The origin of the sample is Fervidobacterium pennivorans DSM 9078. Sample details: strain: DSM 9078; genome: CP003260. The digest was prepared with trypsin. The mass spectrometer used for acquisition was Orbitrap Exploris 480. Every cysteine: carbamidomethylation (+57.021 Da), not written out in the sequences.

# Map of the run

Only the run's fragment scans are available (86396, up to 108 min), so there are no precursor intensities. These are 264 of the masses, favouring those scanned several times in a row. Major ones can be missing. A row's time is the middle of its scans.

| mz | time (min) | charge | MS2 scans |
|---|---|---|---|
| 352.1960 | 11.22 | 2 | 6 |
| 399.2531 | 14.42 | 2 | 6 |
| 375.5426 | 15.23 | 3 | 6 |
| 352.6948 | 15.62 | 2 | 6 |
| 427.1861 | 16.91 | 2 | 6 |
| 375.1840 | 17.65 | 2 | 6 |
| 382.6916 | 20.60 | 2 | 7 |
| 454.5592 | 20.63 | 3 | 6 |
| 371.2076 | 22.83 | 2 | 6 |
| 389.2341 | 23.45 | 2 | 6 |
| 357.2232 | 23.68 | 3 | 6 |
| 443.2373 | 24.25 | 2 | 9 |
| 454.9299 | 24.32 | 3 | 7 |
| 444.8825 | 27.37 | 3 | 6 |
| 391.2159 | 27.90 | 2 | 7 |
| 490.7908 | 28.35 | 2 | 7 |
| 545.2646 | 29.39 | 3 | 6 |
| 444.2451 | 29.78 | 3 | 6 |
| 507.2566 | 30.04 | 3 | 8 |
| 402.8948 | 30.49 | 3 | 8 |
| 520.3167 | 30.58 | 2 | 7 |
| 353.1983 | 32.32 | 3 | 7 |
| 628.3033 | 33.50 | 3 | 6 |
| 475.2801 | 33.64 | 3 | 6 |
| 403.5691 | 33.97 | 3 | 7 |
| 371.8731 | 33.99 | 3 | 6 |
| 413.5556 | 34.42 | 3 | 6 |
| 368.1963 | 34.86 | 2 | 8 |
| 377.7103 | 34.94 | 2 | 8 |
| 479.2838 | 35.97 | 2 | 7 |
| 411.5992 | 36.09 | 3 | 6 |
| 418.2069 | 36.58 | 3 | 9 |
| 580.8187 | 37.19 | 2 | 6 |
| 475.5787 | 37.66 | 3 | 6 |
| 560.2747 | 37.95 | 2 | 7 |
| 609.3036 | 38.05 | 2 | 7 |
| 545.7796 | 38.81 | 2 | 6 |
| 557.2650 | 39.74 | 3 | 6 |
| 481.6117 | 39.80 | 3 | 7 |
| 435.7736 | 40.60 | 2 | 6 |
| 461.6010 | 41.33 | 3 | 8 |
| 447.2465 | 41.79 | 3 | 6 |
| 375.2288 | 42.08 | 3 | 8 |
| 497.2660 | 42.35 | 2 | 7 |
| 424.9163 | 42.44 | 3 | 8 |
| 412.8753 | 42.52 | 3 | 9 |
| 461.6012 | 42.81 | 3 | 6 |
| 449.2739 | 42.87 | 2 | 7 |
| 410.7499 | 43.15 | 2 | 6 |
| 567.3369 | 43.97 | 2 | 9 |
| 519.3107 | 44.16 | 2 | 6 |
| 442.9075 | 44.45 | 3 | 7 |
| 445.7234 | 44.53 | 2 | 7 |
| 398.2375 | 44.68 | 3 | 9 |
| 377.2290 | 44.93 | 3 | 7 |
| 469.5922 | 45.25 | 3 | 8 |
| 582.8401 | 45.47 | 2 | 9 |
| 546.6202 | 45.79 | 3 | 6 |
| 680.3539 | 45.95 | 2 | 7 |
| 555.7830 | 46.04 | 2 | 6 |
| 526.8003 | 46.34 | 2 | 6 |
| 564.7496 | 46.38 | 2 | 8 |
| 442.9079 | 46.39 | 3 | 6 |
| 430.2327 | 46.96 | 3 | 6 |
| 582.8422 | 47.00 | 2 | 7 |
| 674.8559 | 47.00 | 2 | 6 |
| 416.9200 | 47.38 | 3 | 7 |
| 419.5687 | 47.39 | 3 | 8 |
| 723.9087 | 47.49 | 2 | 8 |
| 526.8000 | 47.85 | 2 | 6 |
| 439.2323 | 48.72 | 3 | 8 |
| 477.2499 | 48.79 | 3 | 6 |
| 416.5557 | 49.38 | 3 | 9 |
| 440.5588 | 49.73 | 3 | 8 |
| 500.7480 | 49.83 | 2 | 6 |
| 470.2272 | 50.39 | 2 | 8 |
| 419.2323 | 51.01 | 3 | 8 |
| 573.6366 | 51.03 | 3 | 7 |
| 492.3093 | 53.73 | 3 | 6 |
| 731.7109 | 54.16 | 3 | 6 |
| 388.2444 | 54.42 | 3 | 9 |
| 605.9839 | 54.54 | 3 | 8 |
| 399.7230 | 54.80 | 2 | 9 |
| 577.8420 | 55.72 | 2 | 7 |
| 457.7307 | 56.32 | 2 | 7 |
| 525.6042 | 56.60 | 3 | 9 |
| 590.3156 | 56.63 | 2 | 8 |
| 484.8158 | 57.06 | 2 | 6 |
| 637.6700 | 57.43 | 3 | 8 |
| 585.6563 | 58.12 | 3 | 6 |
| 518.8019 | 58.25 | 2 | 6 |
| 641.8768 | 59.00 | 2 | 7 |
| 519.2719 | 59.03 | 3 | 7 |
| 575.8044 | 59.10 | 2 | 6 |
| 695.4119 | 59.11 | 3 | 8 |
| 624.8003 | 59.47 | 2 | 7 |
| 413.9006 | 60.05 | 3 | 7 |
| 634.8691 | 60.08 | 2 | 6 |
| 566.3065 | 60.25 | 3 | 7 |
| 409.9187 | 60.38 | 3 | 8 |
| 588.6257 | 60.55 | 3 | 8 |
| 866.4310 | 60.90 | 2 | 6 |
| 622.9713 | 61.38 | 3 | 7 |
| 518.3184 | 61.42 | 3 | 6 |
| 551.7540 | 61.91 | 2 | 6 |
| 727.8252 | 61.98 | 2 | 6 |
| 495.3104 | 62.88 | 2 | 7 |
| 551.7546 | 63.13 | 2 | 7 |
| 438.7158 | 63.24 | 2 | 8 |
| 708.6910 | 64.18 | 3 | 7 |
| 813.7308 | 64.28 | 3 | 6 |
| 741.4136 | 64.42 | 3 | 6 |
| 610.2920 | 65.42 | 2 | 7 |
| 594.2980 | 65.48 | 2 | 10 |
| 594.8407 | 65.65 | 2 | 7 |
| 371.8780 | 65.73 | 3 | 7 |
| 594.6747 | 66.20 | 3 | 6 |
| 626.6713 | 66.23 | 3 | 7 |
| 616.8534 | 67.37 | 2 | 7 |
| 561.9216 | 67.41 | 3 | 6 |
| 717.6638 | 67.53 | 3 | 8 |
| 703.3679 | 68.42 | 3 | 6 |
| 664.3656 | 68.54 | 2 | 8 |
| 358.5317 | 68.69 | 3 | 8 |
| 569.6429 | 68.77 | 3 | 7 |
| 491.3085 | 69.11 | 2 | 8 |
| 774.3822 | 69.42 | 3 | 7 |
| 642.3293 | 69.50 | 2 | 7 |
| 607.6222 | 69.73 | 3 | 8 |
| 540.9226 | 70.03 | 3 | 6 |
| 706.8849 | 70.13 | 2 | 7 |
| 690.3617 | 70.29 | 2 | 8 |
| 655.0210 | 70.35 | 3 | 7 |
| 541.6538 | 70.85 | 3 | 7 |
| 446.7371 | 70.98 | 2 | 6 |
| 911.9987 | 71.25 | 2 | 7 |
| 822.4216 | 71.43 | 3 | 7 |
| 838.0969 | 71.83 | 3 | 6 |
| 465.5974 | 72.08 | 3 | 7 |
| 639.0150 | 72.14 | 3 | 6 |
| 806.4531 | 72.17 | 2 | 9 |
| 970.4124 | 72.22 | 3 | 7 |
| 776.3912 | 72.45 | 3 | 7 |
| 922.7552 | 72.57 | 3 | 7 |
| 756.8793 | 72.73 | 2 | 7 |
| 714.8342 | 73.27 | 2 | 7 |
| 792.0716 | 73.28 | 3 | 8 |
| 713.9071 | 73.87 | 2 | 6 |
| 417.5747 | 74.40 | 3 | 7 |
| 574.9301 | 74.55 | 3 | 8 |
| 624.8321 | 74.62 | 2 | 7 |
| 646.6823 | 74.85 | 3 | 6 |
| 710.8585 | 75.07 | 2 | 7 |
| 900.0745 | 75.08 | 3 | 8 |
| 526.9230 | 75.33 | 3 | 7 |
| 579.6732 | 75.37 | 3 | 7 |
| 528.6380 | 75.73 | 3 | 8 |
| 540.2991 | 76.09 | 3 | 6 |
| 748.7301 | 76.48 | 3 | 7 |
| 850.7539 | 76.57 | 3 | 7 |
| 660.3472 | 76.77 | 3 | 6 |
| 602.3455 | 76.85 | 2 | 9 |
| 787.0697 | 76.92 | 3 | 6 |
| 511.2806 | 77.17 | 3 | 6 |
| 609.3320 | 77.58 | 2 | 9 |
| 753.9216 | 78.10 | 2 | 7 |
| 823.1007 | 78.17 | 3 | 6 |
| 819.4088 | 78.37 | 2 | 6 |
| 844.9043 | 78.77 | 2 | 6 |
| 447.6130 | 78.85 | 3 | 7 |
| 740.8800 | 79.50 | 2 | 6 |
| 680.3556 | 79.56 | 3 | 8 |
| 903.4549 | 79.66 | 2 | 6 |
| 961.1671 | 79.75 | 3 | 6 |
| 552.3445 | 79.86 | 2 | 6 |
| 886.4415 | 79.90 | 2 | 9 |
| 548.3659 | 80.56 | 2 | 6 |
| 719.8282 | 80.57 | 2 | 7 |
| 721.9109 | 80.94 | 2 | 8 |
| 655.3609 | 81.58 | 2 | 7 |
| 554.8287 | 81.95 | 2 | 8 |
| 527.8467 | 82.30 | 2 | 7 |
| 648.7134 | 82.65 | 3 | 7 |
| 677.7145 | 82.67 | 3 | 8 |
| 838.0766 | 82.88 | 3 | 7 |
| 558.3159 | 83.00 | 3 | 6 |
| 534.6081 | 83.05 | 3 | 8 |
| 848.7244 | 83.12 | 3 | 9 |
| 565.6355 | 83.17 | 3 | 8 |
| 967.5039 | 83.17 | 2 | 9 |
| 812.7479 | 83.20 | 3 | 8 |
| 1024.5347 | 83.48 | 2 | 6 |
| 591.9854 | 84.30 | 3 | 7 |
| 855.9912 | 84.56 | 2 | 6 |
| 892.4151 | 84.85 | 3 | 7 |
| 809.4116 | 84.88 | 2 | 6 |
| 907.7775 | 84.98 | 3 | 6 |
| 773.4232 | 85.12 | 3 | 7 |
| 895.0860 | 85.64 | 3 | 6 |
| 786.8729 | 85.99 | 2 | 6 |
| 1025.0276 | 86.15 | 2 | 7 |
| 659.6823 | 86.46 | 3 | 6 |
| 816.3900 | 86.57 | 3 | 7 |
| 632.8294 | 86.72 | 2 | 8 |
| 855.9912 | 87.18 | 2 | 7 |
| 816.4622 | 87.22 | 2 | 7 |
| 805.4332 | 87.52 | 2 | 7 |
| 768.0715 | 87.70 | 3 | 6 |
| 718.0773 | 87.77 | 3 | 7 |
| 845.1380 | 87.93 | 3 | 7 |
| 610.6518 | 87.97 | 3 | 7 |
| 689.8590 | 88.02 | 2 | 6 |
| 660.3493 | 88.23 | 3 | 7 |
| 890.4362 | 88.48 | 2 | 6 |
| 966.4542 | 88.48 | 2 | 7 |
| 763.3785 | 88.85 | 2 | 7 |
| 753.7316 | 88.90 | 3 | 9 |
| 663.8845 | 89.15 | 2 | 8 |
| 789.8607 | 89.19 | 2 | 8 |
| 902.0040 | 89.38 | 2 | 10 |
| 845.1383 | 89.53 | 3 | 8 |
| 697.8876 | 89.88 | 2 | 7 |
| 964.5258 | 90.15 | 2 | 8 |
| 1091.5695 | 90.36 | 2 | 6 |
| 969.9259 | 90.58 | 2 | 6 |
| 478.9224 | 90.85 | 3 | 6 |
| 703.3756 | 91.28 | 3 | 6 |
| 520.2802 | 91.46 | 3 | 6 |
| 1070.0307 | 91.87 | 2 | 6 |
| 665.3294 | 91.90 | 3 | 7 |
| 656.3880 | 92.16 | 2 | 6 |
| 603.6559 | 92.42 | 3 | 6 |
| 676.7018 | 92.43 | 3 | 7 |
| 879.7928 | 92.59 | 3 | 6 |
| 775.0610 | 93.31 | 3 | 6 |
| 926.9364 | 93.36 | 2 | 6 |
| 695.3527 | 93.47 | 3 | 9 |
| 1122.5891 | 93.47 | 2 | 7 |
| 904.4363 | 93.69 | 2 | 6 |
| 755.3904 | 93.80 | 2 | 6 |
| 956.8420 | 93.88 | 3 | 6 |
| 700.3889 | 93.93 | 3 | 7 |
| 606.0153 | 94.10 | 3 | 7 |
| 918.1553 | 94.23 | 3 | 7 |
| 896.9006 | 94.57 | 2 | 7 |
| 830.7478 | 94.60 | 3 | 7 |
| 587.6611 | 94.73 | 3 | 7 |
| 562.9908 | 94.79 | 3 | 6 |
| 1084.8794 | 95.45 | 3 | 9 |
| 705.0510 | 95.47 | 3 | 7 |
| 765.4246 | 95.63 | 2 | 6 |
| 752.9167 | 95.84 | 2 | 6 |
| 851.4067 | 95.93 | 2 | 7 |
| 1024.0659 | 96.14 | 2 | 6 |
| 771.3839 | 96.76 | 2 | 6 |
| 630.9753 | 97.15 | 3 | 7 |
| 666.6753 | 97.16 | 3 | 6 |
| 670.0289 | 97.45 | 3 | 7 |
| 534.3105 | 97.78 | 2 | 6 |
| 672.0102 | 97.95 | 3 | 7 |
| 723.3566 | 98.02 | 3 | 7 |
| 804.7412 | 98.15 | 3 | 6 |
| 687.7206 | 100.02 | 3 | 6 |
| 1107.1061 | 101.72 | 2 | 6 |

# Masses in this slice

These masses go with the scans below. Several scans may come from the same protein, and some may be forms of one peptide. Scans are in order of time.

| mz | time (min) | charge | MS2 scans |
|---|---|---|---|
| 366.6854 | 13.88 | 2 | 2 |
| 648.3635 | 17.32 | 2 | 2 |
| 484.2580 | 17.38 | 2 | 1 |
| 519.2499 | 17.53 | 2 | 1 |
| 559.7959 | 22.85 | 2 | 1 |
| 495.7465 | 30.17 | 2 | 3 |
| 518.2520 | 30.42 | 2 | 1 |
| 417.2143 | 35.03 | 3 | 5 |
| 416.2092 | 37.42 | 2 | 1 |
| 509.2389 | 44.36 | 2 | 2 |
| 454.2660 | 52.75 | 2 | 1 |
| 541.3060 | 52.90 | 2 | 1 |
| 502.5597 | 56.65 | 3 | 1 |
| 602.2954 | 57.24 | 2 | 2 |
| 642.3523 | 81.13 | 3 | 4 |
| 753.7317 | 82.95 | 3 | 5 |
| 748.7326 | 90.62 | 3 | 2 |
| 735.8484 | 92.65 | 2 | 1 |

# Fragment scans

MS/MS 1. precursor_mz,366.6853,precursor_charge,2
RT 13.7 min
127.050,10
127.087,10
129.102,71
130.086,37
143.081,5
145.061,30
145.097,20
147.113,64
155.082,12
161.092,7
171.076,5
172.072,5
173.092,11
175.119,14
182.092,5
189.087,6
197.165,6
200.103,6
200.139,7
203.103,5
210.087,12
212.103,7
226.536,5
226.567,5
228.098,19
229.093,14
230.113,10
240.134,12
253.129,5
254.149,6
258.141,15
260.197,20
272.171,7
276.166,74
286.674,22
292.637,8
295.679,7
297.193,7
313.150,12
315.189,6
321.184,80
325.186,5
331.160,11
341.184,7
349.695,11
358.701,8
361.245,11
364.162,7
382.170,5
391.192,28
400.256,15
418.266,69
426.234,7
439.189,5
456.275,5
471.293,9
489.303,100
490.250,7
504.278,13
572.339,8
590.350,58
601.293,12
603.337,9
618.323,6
Putative peptide: unidentified

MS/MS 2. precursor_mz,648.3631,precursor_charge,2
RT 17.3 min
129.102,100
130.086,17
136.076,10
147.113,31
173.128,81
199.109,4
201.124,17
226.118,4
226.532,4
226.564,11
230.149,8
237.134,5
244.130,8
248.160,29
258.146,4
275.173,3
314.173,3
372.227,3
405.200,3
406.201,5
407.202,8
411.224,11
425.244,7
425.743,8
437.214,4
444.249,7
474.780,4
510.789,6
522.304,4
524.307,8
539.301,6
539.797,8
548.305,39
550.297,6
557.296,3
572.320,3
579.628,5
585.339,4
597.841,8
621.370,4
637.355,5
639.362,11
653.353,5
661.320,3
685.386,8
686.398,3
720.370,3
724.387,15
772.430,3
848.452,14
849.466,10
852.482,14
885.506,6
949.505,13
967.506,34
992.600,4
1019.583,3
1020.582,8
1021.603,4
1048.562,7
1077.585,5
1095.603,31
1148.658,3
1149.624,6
Putative peptide: TVKDKAELYTK
Match confidence: firm
Annotated peaks: y1-H2O = 129.102 | y1-NH3 = 130.086 | imm Y = 136.076 | y1 = 147.113 | a2 = 173.128 | b2 = 201.124 | y2-H2O = 230.149 | int KD = 244.130 | y2 = 248.160 | int AEL = 314.173 | int KDK = 372.227 | int ELY = 406.201 | y3 = 411.224 | b4 = 444.249 | y4 = 524.307 | y9-H2O^2 = 539.301 | y9-NH3^2 = 539.797 | y9^2 = 548.305 | y10^2 = 597.841 | p-H2O^2 = 639.362 | y5 = 653.353 | y6 = 724.387 | y7 = 852.482 | b8 = 885.506 | y8-H2O = 949.505 | y8 = 967.506 | b9 = 1048.562 | y9-H2O = 1077.585 | y9 = 1095.603 | b10 = 1149.624

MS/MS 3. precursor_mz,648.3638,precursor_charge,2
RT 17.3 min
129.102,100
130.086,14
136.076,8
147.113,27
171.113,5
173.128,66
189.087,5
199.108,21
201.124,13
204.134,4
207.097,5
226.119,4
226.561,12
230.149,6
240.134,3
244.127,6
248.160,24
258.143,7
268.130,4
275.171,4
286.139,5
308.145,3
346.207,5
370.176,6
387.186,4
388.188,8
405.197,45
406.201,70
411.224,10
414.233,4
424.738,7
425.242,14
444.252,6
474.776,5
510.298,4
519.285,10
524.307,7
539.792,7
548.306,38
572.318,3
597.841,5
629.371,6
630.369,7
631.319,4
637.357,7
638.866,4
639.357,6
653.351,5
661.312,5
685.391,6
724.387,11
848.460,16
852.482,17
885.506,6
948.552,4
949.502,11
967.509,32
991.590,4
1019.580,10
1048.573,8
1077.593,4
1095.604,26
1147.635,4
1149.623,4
Same precursor as scan 2 and at about the same time. Recurring here: scan 2's y4, y5, y6, y7, y8, y9, y9^2 and y10^2.
Putative peptide: TVKDKAELYTK
Match confidence: firm
Annotated peaks: y1-H2O = 129.102 | y1-NH3 = 130.086 | imm Y = 136.076 | y1 = 147.113 | a2 = 173.128 | b2 = 201.124 | y2-H2O = 230.149 | int KD = 244.127 | y2 = 248.160 | y3 = 411.224 | y4 = 524.307 | y9-NH3^2 = 539.792 | y9^2 = 548.306 | y10^2 = 597.841 | p-H2O^2 = 639.357 | y5 = 653.351 | y6 = 724.387 | y7 = 852.482 | b8 = 885.506 | y8-H2O = 949.502 | y8 = 967.509 | b9 = 1048.573 | y9-H2O = 1077.593 | y9 = 1095.604 | b10 = 1149.623

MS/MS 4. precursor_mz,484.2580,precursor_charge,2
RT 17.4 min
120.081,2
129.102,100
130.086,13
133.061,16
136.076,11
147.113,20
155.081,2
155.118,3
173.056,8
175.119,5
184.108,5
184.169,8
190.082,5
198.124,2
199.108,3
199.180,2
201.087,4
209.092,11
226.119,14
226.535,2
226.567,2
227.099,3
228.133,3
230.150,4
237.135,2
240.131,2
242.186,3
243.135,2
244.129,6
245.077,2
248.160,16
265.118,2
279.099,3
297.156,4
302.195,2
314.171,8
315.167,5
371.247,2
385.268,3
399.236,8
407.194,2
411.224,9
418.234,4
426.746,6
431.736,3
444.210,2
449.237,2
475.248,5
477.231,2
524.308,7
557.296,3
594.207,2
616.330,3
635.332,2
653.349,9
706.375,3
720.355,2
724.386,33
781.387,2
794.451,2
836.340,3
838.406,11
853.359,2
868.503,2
Compared with scan 2, the neutral mass is about 328.21 Da lighter. The peaks in common include scan 2's y1, y2, y3, y4, y5 and y6. Moved by the same mass: that scan's b8 to 557.296 (b5 here), b9 to 720.355 (b6 here).
Putative peptide: DKAELYTK
Match confidence: firm
Annotated peaks: y1-H2O = 129.102 | y1-NH3 = 130.086 | imm Y = 136.076 | y1 = 147.113 | int AE = 201.087 | b2-H2O = 226.119 | y2-H2O = 230.150 | int EL = 243.135 | b2 = 244.129 | y2 = 248.160 | int YT = 265.118 | b3-H2O = 297.156 | int AEL = 314.171 | b3 = 315.167 | y3 = 411.224 | y7-NH3^2 = 418.234 | y7^2 = 426.746 | b4 = 444.210 | p-H2O^2 = 475.248 | int AELY = 477.231 | y4 = 524.308 | b5 = 557.296 | y5 = 653.349 | y6-H2O = 706.375 | b6 = 720.355 | y6 = 724.386

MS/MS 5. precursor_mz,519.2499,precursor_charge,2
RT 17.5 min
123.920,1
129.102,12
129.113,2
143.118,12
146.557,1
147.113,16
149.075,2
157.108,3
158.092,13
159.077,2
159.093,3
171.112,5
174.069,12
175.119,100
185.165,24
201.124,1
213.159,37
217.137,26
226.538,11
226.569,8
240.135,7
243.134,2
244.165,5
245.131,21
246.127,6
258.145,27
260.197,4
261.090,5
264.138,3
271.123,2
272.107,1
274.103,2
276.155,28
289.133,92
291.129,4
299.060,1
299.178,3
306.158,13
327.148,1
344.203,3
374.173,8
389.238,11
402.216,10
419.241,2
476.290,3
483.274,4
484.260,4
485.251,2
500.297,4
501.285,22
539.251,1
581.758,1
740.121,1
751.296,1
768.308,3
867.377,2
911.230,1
Putative peptide: no reliable match

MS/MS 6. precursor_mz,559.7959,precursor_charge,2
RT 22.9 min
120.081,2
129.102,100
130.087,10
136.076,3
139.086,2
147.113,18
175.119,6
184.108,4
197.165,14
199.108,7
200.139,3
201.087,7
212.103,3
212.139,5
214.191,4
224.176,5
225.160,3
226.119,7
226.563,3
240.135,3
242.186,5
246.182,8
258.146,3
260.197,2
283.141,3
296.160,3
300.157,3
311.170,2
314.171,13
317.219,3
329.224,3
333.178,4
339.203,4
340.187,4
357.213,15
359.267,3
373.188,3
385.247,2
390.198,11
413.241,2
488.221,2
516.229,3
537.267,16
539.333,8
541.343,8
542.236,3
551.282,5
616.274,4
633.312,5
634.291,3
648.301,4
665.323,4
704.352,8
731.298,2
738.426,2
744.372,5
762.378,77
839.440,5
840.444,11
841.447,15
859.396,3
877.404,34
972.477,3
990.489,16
Putative peptide: KIDPQFGGEK
Match confidence: firm
Annotated peaks: imm F = 120.081 | y1-H2O = 129.102 | y1-NH3 = 130.087 | y1 = 147.113 | a2 = 214.191 | b2-H2O = 224.176 | b2-NH3 = 225.160 | int PQ = 226.119 | b2 = 242.186 | y2-H2O = 258.146 | y3 = 333.178 | b3-H2O = 339.203 | b3-NH3 = 340.187 | b3 = 357.213 | int PQF = 373.188 | y4 = 390.198 | y5 = 537.267 | p-NH3^2 = 551.282 | int PQFGGE = 616.274 | y6-NH3 = 648.301 | y6 = 665.323 | y7-H2O = 744.372 | y7 = 762.378 | y8-H2O = 859.396 | y8 = 877.404 | b9 = 972.477 | y9 = 990.489

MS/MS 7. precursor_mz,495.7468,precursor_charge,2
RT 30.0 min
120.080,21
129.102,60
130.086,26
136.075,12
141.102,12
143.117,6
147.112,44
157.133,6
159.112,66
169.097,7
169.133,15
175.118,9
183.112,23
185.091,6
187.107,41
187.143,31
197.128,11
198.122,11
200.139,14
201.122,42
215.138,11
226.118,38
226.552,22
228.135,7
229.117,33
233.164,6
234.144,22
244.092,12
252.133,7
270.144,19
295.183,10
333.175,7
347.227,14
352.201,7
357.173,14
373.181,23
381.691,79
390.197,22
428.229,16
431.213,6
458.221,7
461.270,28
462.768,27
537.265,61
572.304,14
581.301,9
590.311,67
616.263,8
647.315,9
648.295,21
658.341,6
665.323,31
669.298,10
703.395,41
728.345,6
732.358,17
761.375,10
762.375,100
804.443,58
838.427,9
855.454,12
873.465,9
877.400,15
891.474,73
Relative to scan 6, this peptide measures about 128.10 Da lighter. Recurring here: that scan's y1, y3, y4, y5, y6, y7 and y8. Moved by the same mass: scan 6's b3 to 229.117 (b2 here).
Putative peptide: IDPQFGGEK
Match confidence: firm
Annotated peaks: imm F = 120.080 | y1-H2O = 129.102 | y1-NH3 = 130.086 | y1 = 147.112 | a2 = 201.122 | b2 = 229.117 | int GGE = 244.092 | y3 = 333.175 | y7-NH3^2 = 373.181 | y7^2 = 381.691 | y4 = 390.197 | y5 = 537.265 | y6-H2O = 647.315 | y6-NH3 = 648.295 | y6 = 665.323 | y7 = 762.375 | y8 = 877.400
Further peaks fit a co-eluting peptide: VSTIENLSK/2 at m/z 495.77, with b2 = 187.107 | y2 = 234.144 | y3 = 347.227 | y4 = 461.270 | y5 = 590.311 | y6 = 703.395 | y7 = 804.443 | y8 = 891.474

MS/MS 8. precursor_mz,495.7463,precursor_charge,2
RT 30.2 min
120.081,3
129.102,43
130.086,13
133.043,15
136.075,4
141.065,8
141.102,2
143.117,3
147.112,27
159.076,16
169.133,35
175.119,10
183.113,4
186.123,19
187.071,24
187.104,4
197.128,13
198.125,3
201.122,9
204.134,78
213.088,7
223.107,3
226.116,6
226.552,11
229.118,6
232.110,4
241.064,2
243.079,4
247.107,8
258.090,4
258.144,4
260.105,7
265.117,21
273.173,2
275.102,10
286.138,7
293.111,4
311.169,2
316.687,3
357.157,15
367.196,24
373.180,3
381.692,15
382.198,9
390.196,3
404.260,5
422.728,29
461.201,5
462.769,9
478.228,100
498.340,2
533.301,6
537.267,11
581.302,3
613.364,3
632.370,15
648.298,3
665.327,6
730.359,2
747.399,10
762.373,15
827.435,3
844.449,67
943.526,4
The same precursor as scan 7 and at about the same time. Recurring here: scan 7's b2, y1, y4, y5, y6, y7 and y7^2.
Putative peptide: IDPQFGGEK
Match confidence: good
Annotated peaks: imm F = 120.081 | y1-H2O = 129.102 | y1-NH3 = 130.086 | y1 = 147.112 | a2 = 201.122 | b2 = 229.118 | y2-H2O = 258.144 | y7-NH3^2 = 373.180 | y7^2 = 381.692 | y4 = 390.196 | y5 = 537.267 | y6-NH3 = 648.298 | y6 = 665.327 | y7 = 762.373
Further peaks fit a co-eluting peptide: GEVCPVPDVETKR/3 at m/z 495.92, with y1 = 175.119 | b2 = 187.071 | b3 = 286.138 | y3 = 404.260 | y4 = 533.301 | y5 = 632.370 | y6 = 747.399 | y7 = 844.449

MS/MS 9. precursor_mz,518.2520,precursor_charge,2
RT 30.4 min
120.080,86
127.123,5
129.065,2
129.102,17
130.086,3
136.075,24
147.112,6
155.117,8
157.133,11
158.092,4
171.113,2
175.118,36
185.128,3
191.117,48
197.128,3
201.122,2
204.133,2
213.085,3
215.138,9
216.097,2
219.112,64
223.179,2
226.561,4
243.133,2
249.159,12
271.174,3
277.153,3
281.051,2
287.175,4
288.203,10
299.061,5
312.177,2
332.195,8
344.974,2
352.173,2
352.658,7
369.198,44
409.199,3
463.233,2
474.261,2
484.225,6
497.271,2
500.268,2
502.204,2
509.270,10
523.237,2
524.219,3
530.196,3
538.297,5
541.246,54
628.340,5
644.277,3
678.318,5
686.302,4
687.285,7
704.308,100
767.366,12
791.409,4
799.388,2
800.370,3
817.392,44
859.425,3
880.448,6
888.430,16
Putative peptide: FAIYGDGHR
Match confidence: firm
Annotated peaks: imm F = 120.080 | imm Y = 136.075 | int AI-CO = 157.133 | y1-NH3 = 158.092 | y1 = 175.118 | int AI = 185.128 | a2 = 191.117 | b2 = 219.112 | int IY-CO = 249.159 | int IY = 277.153 | y2 = 312.177 | b3 = 332.195 | y3-NH3 = 352.173 | y6^2 = 352.658 | y3 = 369.198 | y7^2 = 409.199 | y4 = 484.225 | y5-H2O = 523.237 | y5-NH3 = 524.219 | y5 = 541.246 | y6-H2O = 686.302 | y6-NH3 = 687.285 | y6 = 704.308 | y7-H2O = 799.388 | y7-NH3 = 800.370 | y7 = 817.392 | y8 = 888.430

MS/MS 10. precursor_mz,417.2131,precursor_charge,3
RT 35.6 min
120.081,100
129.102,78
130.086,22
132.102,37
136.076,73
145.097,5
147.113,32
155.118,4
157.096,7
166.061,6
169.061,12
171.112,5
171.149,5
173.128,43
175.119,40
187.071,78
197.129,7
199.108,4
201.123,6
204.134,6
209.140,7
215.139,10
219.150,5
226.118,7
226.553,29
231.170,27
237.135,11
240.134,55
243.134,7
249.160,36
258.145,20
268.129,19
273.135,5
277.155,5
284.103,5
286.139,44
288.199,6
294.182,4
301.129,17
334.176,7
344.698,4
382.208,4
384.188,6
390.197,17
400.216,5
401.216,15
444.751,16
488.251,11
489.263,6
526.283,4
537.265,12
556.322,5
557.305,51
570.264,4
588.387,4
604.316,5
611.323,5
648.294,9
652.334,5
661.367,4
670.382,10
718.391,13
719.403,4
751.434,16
Against scan 6, the neutral mass is about 131.04 Da heavier. Shared peaks include scan 6's y1, y4 and y5. Shifted by that mass: scan 6's b3 to 488.251 (b4 here).
Putative peptide: MKIDPQFGGEK
Match confidence: fair
Annotated peaks: imm F = 120.081 | y1-H2O = 129.102 | y1-NH3 = 130.086 | y1 = 147.113 | y2-H2O = 258.145 | y4 = 390.197 | b4 = 488.251 | y5 = 537.265 | y6-NH3 = 648.294

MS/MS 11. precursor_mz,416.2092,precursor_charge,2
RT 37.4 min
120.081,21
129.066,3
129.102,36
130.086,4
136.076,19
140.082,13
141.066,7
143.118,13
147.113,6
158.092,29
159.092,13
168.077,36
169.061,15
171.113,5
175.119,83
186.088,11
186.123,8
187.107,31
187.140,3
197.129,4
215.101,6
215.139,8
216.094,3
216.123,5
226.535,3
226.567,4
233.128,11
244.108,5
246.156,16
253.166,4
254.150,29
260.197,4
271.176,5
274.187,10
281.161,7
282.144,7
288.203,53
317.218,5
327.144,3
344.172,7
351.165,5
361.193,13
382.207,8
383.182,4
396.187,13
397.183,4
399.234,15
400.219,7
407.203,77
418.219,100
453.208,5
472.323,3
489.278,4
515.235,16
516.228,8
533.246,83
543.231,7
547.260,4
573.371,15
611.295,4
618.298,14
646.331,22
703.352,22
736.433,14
Putative peptide: QGIDGWR
Match confidence: firm
Annotated peaks: int GI-CO = 143.118 | a2 = 158.092 | imm W = 159.092 | b2-H2O = 168.077 | b2-NH3 = 169.061 | int GI = 171.113 | y1 = 175.119 | b2 = 186.088 | int GW = 244.108 | a3 = 271.176 | b3-H2O = 281.161 | b3-NH3 = 282.144 | y2-NH3 = 344.172 | b4-H2O = 396.187 | p-H2O^2 = 407.203 | y3 = 418.219 | b5-H2O = 453.208 | y4-H2O = 515.235 | y4 = 533.246 | y5 = 646.331 | y6 = 703.352

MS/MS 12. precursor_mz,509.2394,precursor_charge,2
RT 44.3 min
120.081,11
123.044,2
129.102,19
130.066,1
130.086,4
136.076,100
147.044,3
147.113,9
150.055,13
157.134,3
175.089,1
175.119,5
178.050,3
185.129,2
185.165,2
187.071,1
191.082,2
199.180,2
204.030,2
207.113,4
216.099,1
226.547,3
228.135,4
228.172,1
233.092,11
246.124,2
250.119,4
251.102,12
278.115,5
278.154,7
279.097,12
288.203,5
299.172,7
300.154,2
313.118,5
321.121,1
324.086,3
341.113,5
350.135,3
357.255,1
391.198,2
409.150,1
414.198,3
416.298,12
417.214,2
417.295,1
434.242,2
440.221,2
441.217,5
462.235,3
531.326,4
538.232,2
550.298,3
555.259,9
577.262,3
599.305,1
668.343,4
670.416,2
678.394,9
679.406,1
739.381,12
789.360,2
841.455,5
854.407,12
Putative peptide: YDAINYMK
Match confidence: firm
Annotated peaks: y1-H2O = 129.102 | y1-NH3 = 130.086 | imm Y = 136.076 | y1 = 147.113 | int AI-CO = 157.134 | int AI = 185.129 | int DA = 187.071 | int IN = 228.135 | int NY-CO = 250.119 | a2 = 251.102 | int NY = 278.115 | y2 = 278.154 | b2 = 279.097 | int AIN = 299.172 | int DAI = 300.154 | b3 = 350.135 | int INY = 391.198 | int DAIN = 414.198 | y3 = 441.217 | int AINY = 462.235 | y4-NH3 = 538.232 | y4 = 555.259 | b5 = 577.262 | y5 = 668.343 | y6 = 739.381 | y7 = 854.407

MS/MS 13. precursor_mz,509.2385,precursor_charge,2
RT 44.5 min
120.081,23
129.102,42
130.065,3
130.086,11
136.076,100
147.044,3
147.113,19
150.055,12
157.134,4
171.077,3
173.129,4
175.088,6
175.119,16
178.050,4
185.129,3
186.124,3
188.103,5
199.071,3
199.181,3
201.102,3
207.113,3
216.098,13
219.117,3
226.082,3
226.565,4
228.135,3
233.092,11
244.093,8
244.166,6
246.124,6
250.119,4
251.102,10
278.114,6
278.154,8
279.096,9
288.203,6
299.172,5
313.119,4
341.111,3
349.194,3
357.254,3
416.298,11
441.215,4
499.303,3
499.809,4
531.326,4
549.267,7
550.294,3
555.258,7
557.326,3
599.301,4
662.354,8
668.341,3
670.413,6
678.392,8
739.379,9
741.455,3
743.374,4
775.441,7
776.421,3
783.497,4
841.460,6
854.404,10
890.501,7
Same precursor as scan 12 and at about the same time. Recurring here: scan 12's b2, y1, y2, y3, y4, y5, y6 and y7.
Putative peptide: YDAINYMK
Match confidence: firm
Annotated peaks: y1-H2O = 129.102 | y1-NH3 = 130.086 | imm Y = 136.076 | y1 = 147.113 | a2 = 251.102 | y2 = 278.154 | b2 = 279.096 | int AIN = 299.172 | y3 = 441.215 | y4 = 555.258 | y5 = 668.341 | y6 = 739.379 | y7 = 854.404

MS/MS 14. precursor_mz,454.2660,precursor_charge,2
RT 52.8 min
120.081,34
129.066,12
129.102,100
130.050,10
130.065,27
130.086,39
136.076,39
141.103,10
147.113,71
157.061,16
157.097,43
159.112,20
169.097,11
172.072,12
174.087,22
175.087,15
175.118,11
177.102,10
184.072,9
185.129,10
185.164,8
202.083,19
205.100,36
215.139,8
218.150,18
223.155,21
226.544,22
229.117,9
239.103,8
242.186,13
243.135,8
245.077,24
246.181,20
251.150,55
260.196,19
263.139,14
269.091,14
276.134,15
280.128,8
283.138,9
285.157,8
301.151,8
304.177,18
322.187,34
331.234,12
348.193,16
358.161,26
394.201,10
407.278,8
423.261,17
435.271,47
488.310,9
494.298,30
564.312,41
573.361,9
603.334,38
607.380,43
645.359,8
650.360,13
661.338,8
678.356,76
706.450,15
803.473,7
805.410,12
Putative peptide: NSVIAYLK
Match confidence: good
Annotated peaks: y1-H2O = 129.102 | y1-NH3 = 130.086 | imm Y = 136.076 | y1 = 147.113 | a2 = 174.087 | b2-H2O = 184.072 | b2 = 202.083 | y2-H2O = 242.186 | y2 = 260.196 | b3-H2O = 283.138 | b3 = 301.151 | int IAY = 348.193 | y3 = 423.261 | y4 = 494.298 | y5 = 607.380 | y6 = 706.450

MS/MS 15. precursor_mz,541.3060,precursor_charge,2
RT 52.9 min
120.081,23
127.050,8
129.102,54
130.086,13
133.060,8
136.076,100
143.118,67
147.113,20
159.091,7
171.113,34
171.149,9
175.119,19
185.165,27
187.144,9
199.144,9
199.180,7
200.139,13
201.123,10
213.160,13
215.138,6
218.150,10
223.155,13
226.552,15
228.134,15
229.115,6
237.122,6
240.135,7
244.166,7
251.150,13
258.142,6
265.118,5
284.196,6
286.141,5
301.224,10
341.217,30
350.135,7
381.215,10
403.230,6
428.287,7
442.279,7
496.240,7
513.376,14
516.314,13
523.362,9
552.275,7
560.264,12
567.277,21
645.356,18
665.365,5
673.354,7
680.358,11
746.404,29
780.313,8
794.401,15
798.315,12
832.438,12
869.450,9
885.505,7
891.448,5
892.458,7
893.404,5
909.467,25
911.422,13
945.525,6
Putative peptide: IVEWNVPPK
Match confidence: fair
Annotated peaks: y1-H2O = 129.102 | y1-NH3 = 130.086 | y1 = 147.113 | imm W = 159.091 | a2 = 185.165 | b2 = 213.160 | y2 = 244.166 | y3 = 341.217 | y7 = 869.450
Further peaks fit a co-eluting peptide: GDINIADYAK/2 at m/z 540.27, with y2 = 218.150 | b3 = 286.141 | y3 = 381.215 | y4 = 496.240 | y5 = 567.277 | y6 = 680.358 | y7 = 794.401

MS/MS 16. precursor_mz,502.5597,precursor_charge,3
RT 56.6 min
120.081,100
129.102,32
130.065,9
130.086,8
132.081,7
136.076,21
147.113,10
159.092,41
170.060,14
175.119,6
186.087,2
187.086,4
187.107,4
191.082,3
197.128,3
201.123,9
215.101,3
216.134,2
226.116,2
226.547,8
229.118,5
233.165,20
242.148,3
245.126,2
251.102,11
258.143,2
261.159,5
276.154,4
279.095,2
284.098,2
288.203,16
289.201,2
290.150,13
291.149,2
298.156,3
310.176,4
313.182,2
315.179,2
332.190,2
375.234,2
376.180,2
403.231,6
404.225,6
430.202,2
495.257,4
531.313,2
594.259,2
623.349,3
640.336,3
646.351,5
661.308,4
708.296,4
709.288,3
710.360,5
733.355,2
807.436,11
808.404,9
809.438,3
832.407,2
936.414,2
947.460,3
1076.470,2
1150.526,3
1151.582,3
Putative peptide: WNEEDWDKDLR
Match confidence: firm
Annotated peaks: imm W = 159.092 | y1 = 175.119 | y2 = 288.203 | y3 = 403.231 | y5 = 646.351 | y7 = 947.460

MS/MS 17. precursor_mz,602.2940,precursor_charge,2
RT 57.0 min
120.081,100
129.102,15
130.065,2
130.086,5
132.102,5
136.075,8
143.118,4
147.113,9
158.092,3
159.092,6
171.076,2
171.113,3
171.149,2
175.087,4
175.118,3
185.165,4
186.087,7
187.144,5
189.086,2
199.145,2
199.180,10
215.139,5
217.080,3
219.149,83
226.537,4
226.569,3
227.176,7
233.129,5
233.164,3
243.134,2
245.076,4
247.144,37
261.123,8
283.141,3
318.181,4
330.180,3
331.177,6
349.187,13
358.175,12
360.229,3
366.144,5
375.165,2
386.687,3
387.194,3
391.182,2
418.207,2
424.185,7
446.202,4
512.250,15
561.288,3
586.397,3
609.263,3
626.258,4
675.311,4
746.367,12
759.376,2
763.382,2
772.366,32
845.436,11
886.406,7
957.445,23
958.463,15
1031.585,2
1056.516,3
Putative peptide: not identified

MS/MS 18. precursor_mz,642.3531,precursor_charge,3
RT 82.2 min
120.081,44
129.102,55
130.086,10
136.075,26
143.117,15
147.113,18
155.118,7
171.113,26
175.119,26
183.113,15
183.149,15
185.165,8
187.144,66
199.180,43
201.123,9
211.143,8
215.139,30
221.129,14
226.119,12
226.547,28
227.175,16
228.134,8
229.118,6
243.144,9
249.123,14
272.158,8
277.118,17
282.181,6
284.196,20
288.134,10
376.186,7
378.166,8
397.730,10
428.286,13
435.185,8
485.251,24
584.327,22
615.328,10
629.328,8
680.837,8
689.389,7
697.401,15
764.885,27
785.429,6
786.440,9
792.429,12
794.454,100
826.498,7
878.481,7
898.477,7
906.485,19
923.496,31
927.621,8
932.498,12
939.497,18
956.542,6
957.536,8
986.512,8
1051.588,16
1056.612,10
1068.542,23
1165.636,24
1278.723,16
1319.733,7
Putative peptide: IGTFEVLNKEPLVFYR
Match confidence: firm
Annotated peaks: imm F = 120.081 | imm Y = 136.075 | a2 = 143.117 | b2 = 171.113 | y1 = 175.119 | b3 = 272.158 | int FEV = 376.186 | int TFE = 378.166 | y6^2 = 397.730 | int GTFE = 435.185 | y3 = 485.251 | b6-H2O = 629.328 | y11^2 = 689.389 | y5 = 697.401 | b14-H2O^2 = 785.429 | y6 = 794.454 | y15^2 = 906.485 | y7 = 923.496 | y8 = 1051.588 | y9 = 1165.636 | y10 = 1278.723

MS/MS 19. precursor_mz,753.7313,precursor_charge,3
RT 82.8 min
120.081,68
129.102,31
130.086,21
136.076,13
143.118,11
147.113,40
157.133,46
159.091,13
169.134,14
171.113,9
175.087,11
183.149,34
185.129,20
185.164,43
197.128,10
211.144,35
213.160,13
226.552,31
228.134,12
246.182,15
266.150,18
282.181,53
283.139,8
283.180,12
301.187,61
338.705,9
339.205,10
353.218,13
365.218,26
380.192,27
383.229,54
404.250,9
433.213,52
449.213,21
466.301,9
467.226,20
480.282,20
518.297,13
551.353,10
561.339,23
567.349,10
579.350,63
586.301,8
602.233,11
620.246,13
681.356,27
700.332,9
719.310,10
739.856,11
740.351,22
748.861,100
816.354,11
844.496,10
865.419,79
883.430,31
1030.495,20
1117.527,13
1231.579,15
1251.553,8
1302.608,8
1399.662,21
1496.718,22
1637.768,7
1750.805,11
Putative peptide: unassigned

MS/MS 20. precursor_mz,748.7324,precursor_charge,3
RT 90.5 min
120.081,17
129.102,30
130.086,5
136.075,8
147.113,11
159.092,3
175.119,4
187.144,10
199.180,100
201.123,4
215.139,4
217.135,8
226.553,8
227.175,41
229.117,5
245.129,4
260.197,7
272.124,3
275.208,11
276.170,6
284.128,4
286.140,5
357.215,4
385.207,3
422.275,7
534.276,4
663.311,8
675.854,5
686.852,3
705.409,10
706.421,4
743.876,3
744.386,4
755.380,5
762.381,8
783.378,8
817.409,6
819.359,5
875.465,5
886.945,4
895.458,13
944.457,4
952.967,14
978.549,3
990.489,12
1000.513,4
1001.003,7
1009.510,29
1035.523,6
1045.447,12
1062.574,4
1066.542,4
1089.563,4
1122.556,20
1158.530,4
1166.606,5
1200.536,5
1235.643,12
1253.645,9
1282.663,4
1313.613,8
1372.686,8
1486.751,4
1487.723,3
Putative peptide: LILDGVFNHLSSENPWFKK
Match confidence: firm
Annotated peaks: imm F = 120.081 | y1-H2O = 129.102 | y1-NH3 = 130.086 | y1 = 147.113 | imm W = 159.092 | a2 = 199.180 | int LS = 201.123 | b2 = 227.175 | int LD = 229.117 | int DGV = 272.124 | y2 = 275.208 | int FK = 276.170 | int LDG = 286.140 | int LDGV = 385.207 | y3 = 422.275 | y11^2 = 686.852 | y5 = 705.409 | y12^2 = 743.876 | y13^2 = 817.409 | y15-NH3^2 = 886.945 | y15^2 = 895.458 | y16-NH3^2 = 944.457 | y16^2 = 952.967 | y17-H2O^2 = 1000.513 | y17-NH3^2 = 1001.003 | y17^2 = 1009.510 | y8 = 1035.523 | y9 = 1122.556 | y10 = 1235.643 | y12 = 1486.751

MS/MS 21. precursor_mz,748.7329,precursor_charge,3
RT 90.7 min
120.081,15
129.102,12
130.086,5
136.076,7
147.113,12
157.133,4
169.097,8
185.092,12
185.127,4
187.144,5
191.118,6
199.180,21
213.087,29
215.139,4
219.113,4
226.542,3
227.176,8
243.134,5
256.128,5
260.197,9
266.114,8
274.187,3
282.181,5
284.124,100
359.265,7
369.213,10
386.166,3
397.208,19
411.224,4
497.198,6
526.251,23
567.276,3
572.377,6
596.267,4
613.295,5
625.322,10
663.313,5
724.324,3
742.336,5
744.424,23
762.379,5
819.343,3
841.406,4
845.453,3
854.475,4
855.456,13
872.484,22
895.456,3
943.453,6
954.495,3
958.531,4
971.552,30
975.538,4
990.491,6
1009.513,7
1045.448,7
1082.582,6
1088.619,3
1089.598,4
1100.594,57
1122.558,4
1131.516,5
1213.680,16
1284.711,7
The same precursor as scan 20 and at about the same time. Shared peaks include scan 20's b2, y1, y9, y15^2 and y17^2.
Putative peptide: LILDGVFNHLSSENPWFKK
Match confidence: good
Annotated peaks: imm F = 120.081 | y1-H2O = 129.102 | y1-NH3 = 130.086 | y1 = 147.113 | a2 = 199.180 | b2 = 227.176 | b8-H2O = 854.475 | b8-NH3 = 855.456 | b8 = 872.484 | y15^2 = 895.456 | y17^2 = 1009.513 | y9 = 1122.558

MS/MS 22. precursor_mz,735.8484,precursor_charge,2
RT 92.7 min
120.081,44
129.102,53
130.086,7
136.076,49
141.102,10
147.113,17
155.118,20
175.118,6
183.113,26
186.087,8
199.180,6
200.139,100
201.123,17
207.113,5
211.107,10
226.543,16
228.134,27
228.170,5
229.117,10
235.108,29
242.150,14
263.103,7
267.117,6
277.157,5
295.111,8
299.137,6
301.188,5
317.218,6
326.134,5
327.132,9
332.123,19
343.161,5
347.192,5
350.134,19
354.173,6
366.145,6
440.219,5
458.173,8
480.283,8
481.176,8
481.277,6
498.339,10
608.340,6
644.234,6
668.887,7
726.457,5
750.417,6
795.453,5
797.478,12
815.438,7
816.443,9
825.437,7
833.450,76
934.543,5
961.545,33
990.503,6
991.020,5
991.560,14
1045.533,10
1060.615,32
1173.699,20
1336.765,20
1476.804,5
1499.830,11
Putative peptide: DFYGGDLWGIAEK
Match confidence: good
Annotated peaks: imm F = 120.081 | y1-H2O = 129.102 | y1-NH3 = 130.086 | imm Y = 136.076 | y1 = 147.113 | a2 = 235.108 | b2 = 263.103 | y3 = 347.192 | y10 = 1045.533
Further peaks fit a co-eluting peptide: NLDSFMYYIVKPQQYGLK/3 at m/z 736.38, with b2 = 228.134 | y3 = 317.218 | b3 = 343.161 | y4 = 480.283 | y5 = 608.340 | y7 = 833.450 | y8 = 961.545 | y9 = 1060.615 | y10 = 1173.699 | y11 = 1336.765 | y12 = 1499.830

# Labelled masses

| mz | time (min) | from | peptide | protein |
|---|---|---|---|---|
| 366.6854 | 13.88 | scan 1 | unassigned | - |
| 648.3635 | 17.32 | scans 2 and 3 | TVKDKAELYTK | Glycosidase (H9UA77) |
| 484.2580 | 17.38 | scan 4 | DKAELYTK | Glycosidase (H9UA77) |
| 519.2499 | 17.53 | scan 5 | unassigned | - |
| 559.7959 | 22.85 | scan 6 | KIDPQFGGEK | Glycosidase (H9UA77) |
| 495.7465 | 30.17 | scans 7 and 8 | IDPQFGGEK | Glycosidase (H9UA77) |
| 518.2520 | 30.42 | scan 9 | FAIYGDGHR | Glycosidase (H9UA77) |
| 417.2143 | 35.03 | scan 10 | MKIDPQFGGEK (uncertain) | Glycosidase (H9UA77), if the peptide is right |
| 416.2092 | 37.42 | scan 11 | QGIDGWR | Glycosidase (H9UA77) |
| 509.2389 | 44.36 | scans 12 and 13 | YDAINYMK | Glycosidase (H9UA77) |
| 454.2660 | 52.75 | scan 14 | NSVIAYLK | Glycosidase (H9UA77) |
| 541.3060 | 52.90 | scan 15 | IVEWNVPPK (uncertain) | Glycosidase (H9UA77), if the peptide is right |
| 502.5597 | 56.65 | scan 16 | WNEEDWDKDLR | Glycosidase (H9UA77) |
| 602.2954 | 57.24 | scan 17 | unassigned | - |
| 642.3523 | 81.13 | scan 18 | IGTFEVLNKEPLVFYR | Glycosidase (H9UA77) |
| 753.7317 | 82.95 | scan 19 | unassigned | - |
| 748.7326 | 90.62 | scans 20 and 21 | LILDGVFNHLSSENPWFKK | Glycosidase (H9UA77) |
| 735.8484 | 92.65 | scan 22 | DFYGGDLWGIAEK | Glycosidase (H9UA77) |

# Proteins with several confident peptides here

- Scans 2, 3, 4, 6, 7, 8, 9, 11, 12, 13, 14, 16, 18, 20, 21 and 22: 12 peptides of Glycosidase (Ferpe_0279, H9UA77). These scans cover residues 35-45, 68-80, 106-122, 138-156, 168-176, 208-214, 266-273, 356-366 and 384-399 of its 480 residues. Scans 10 and 15 may belong here too.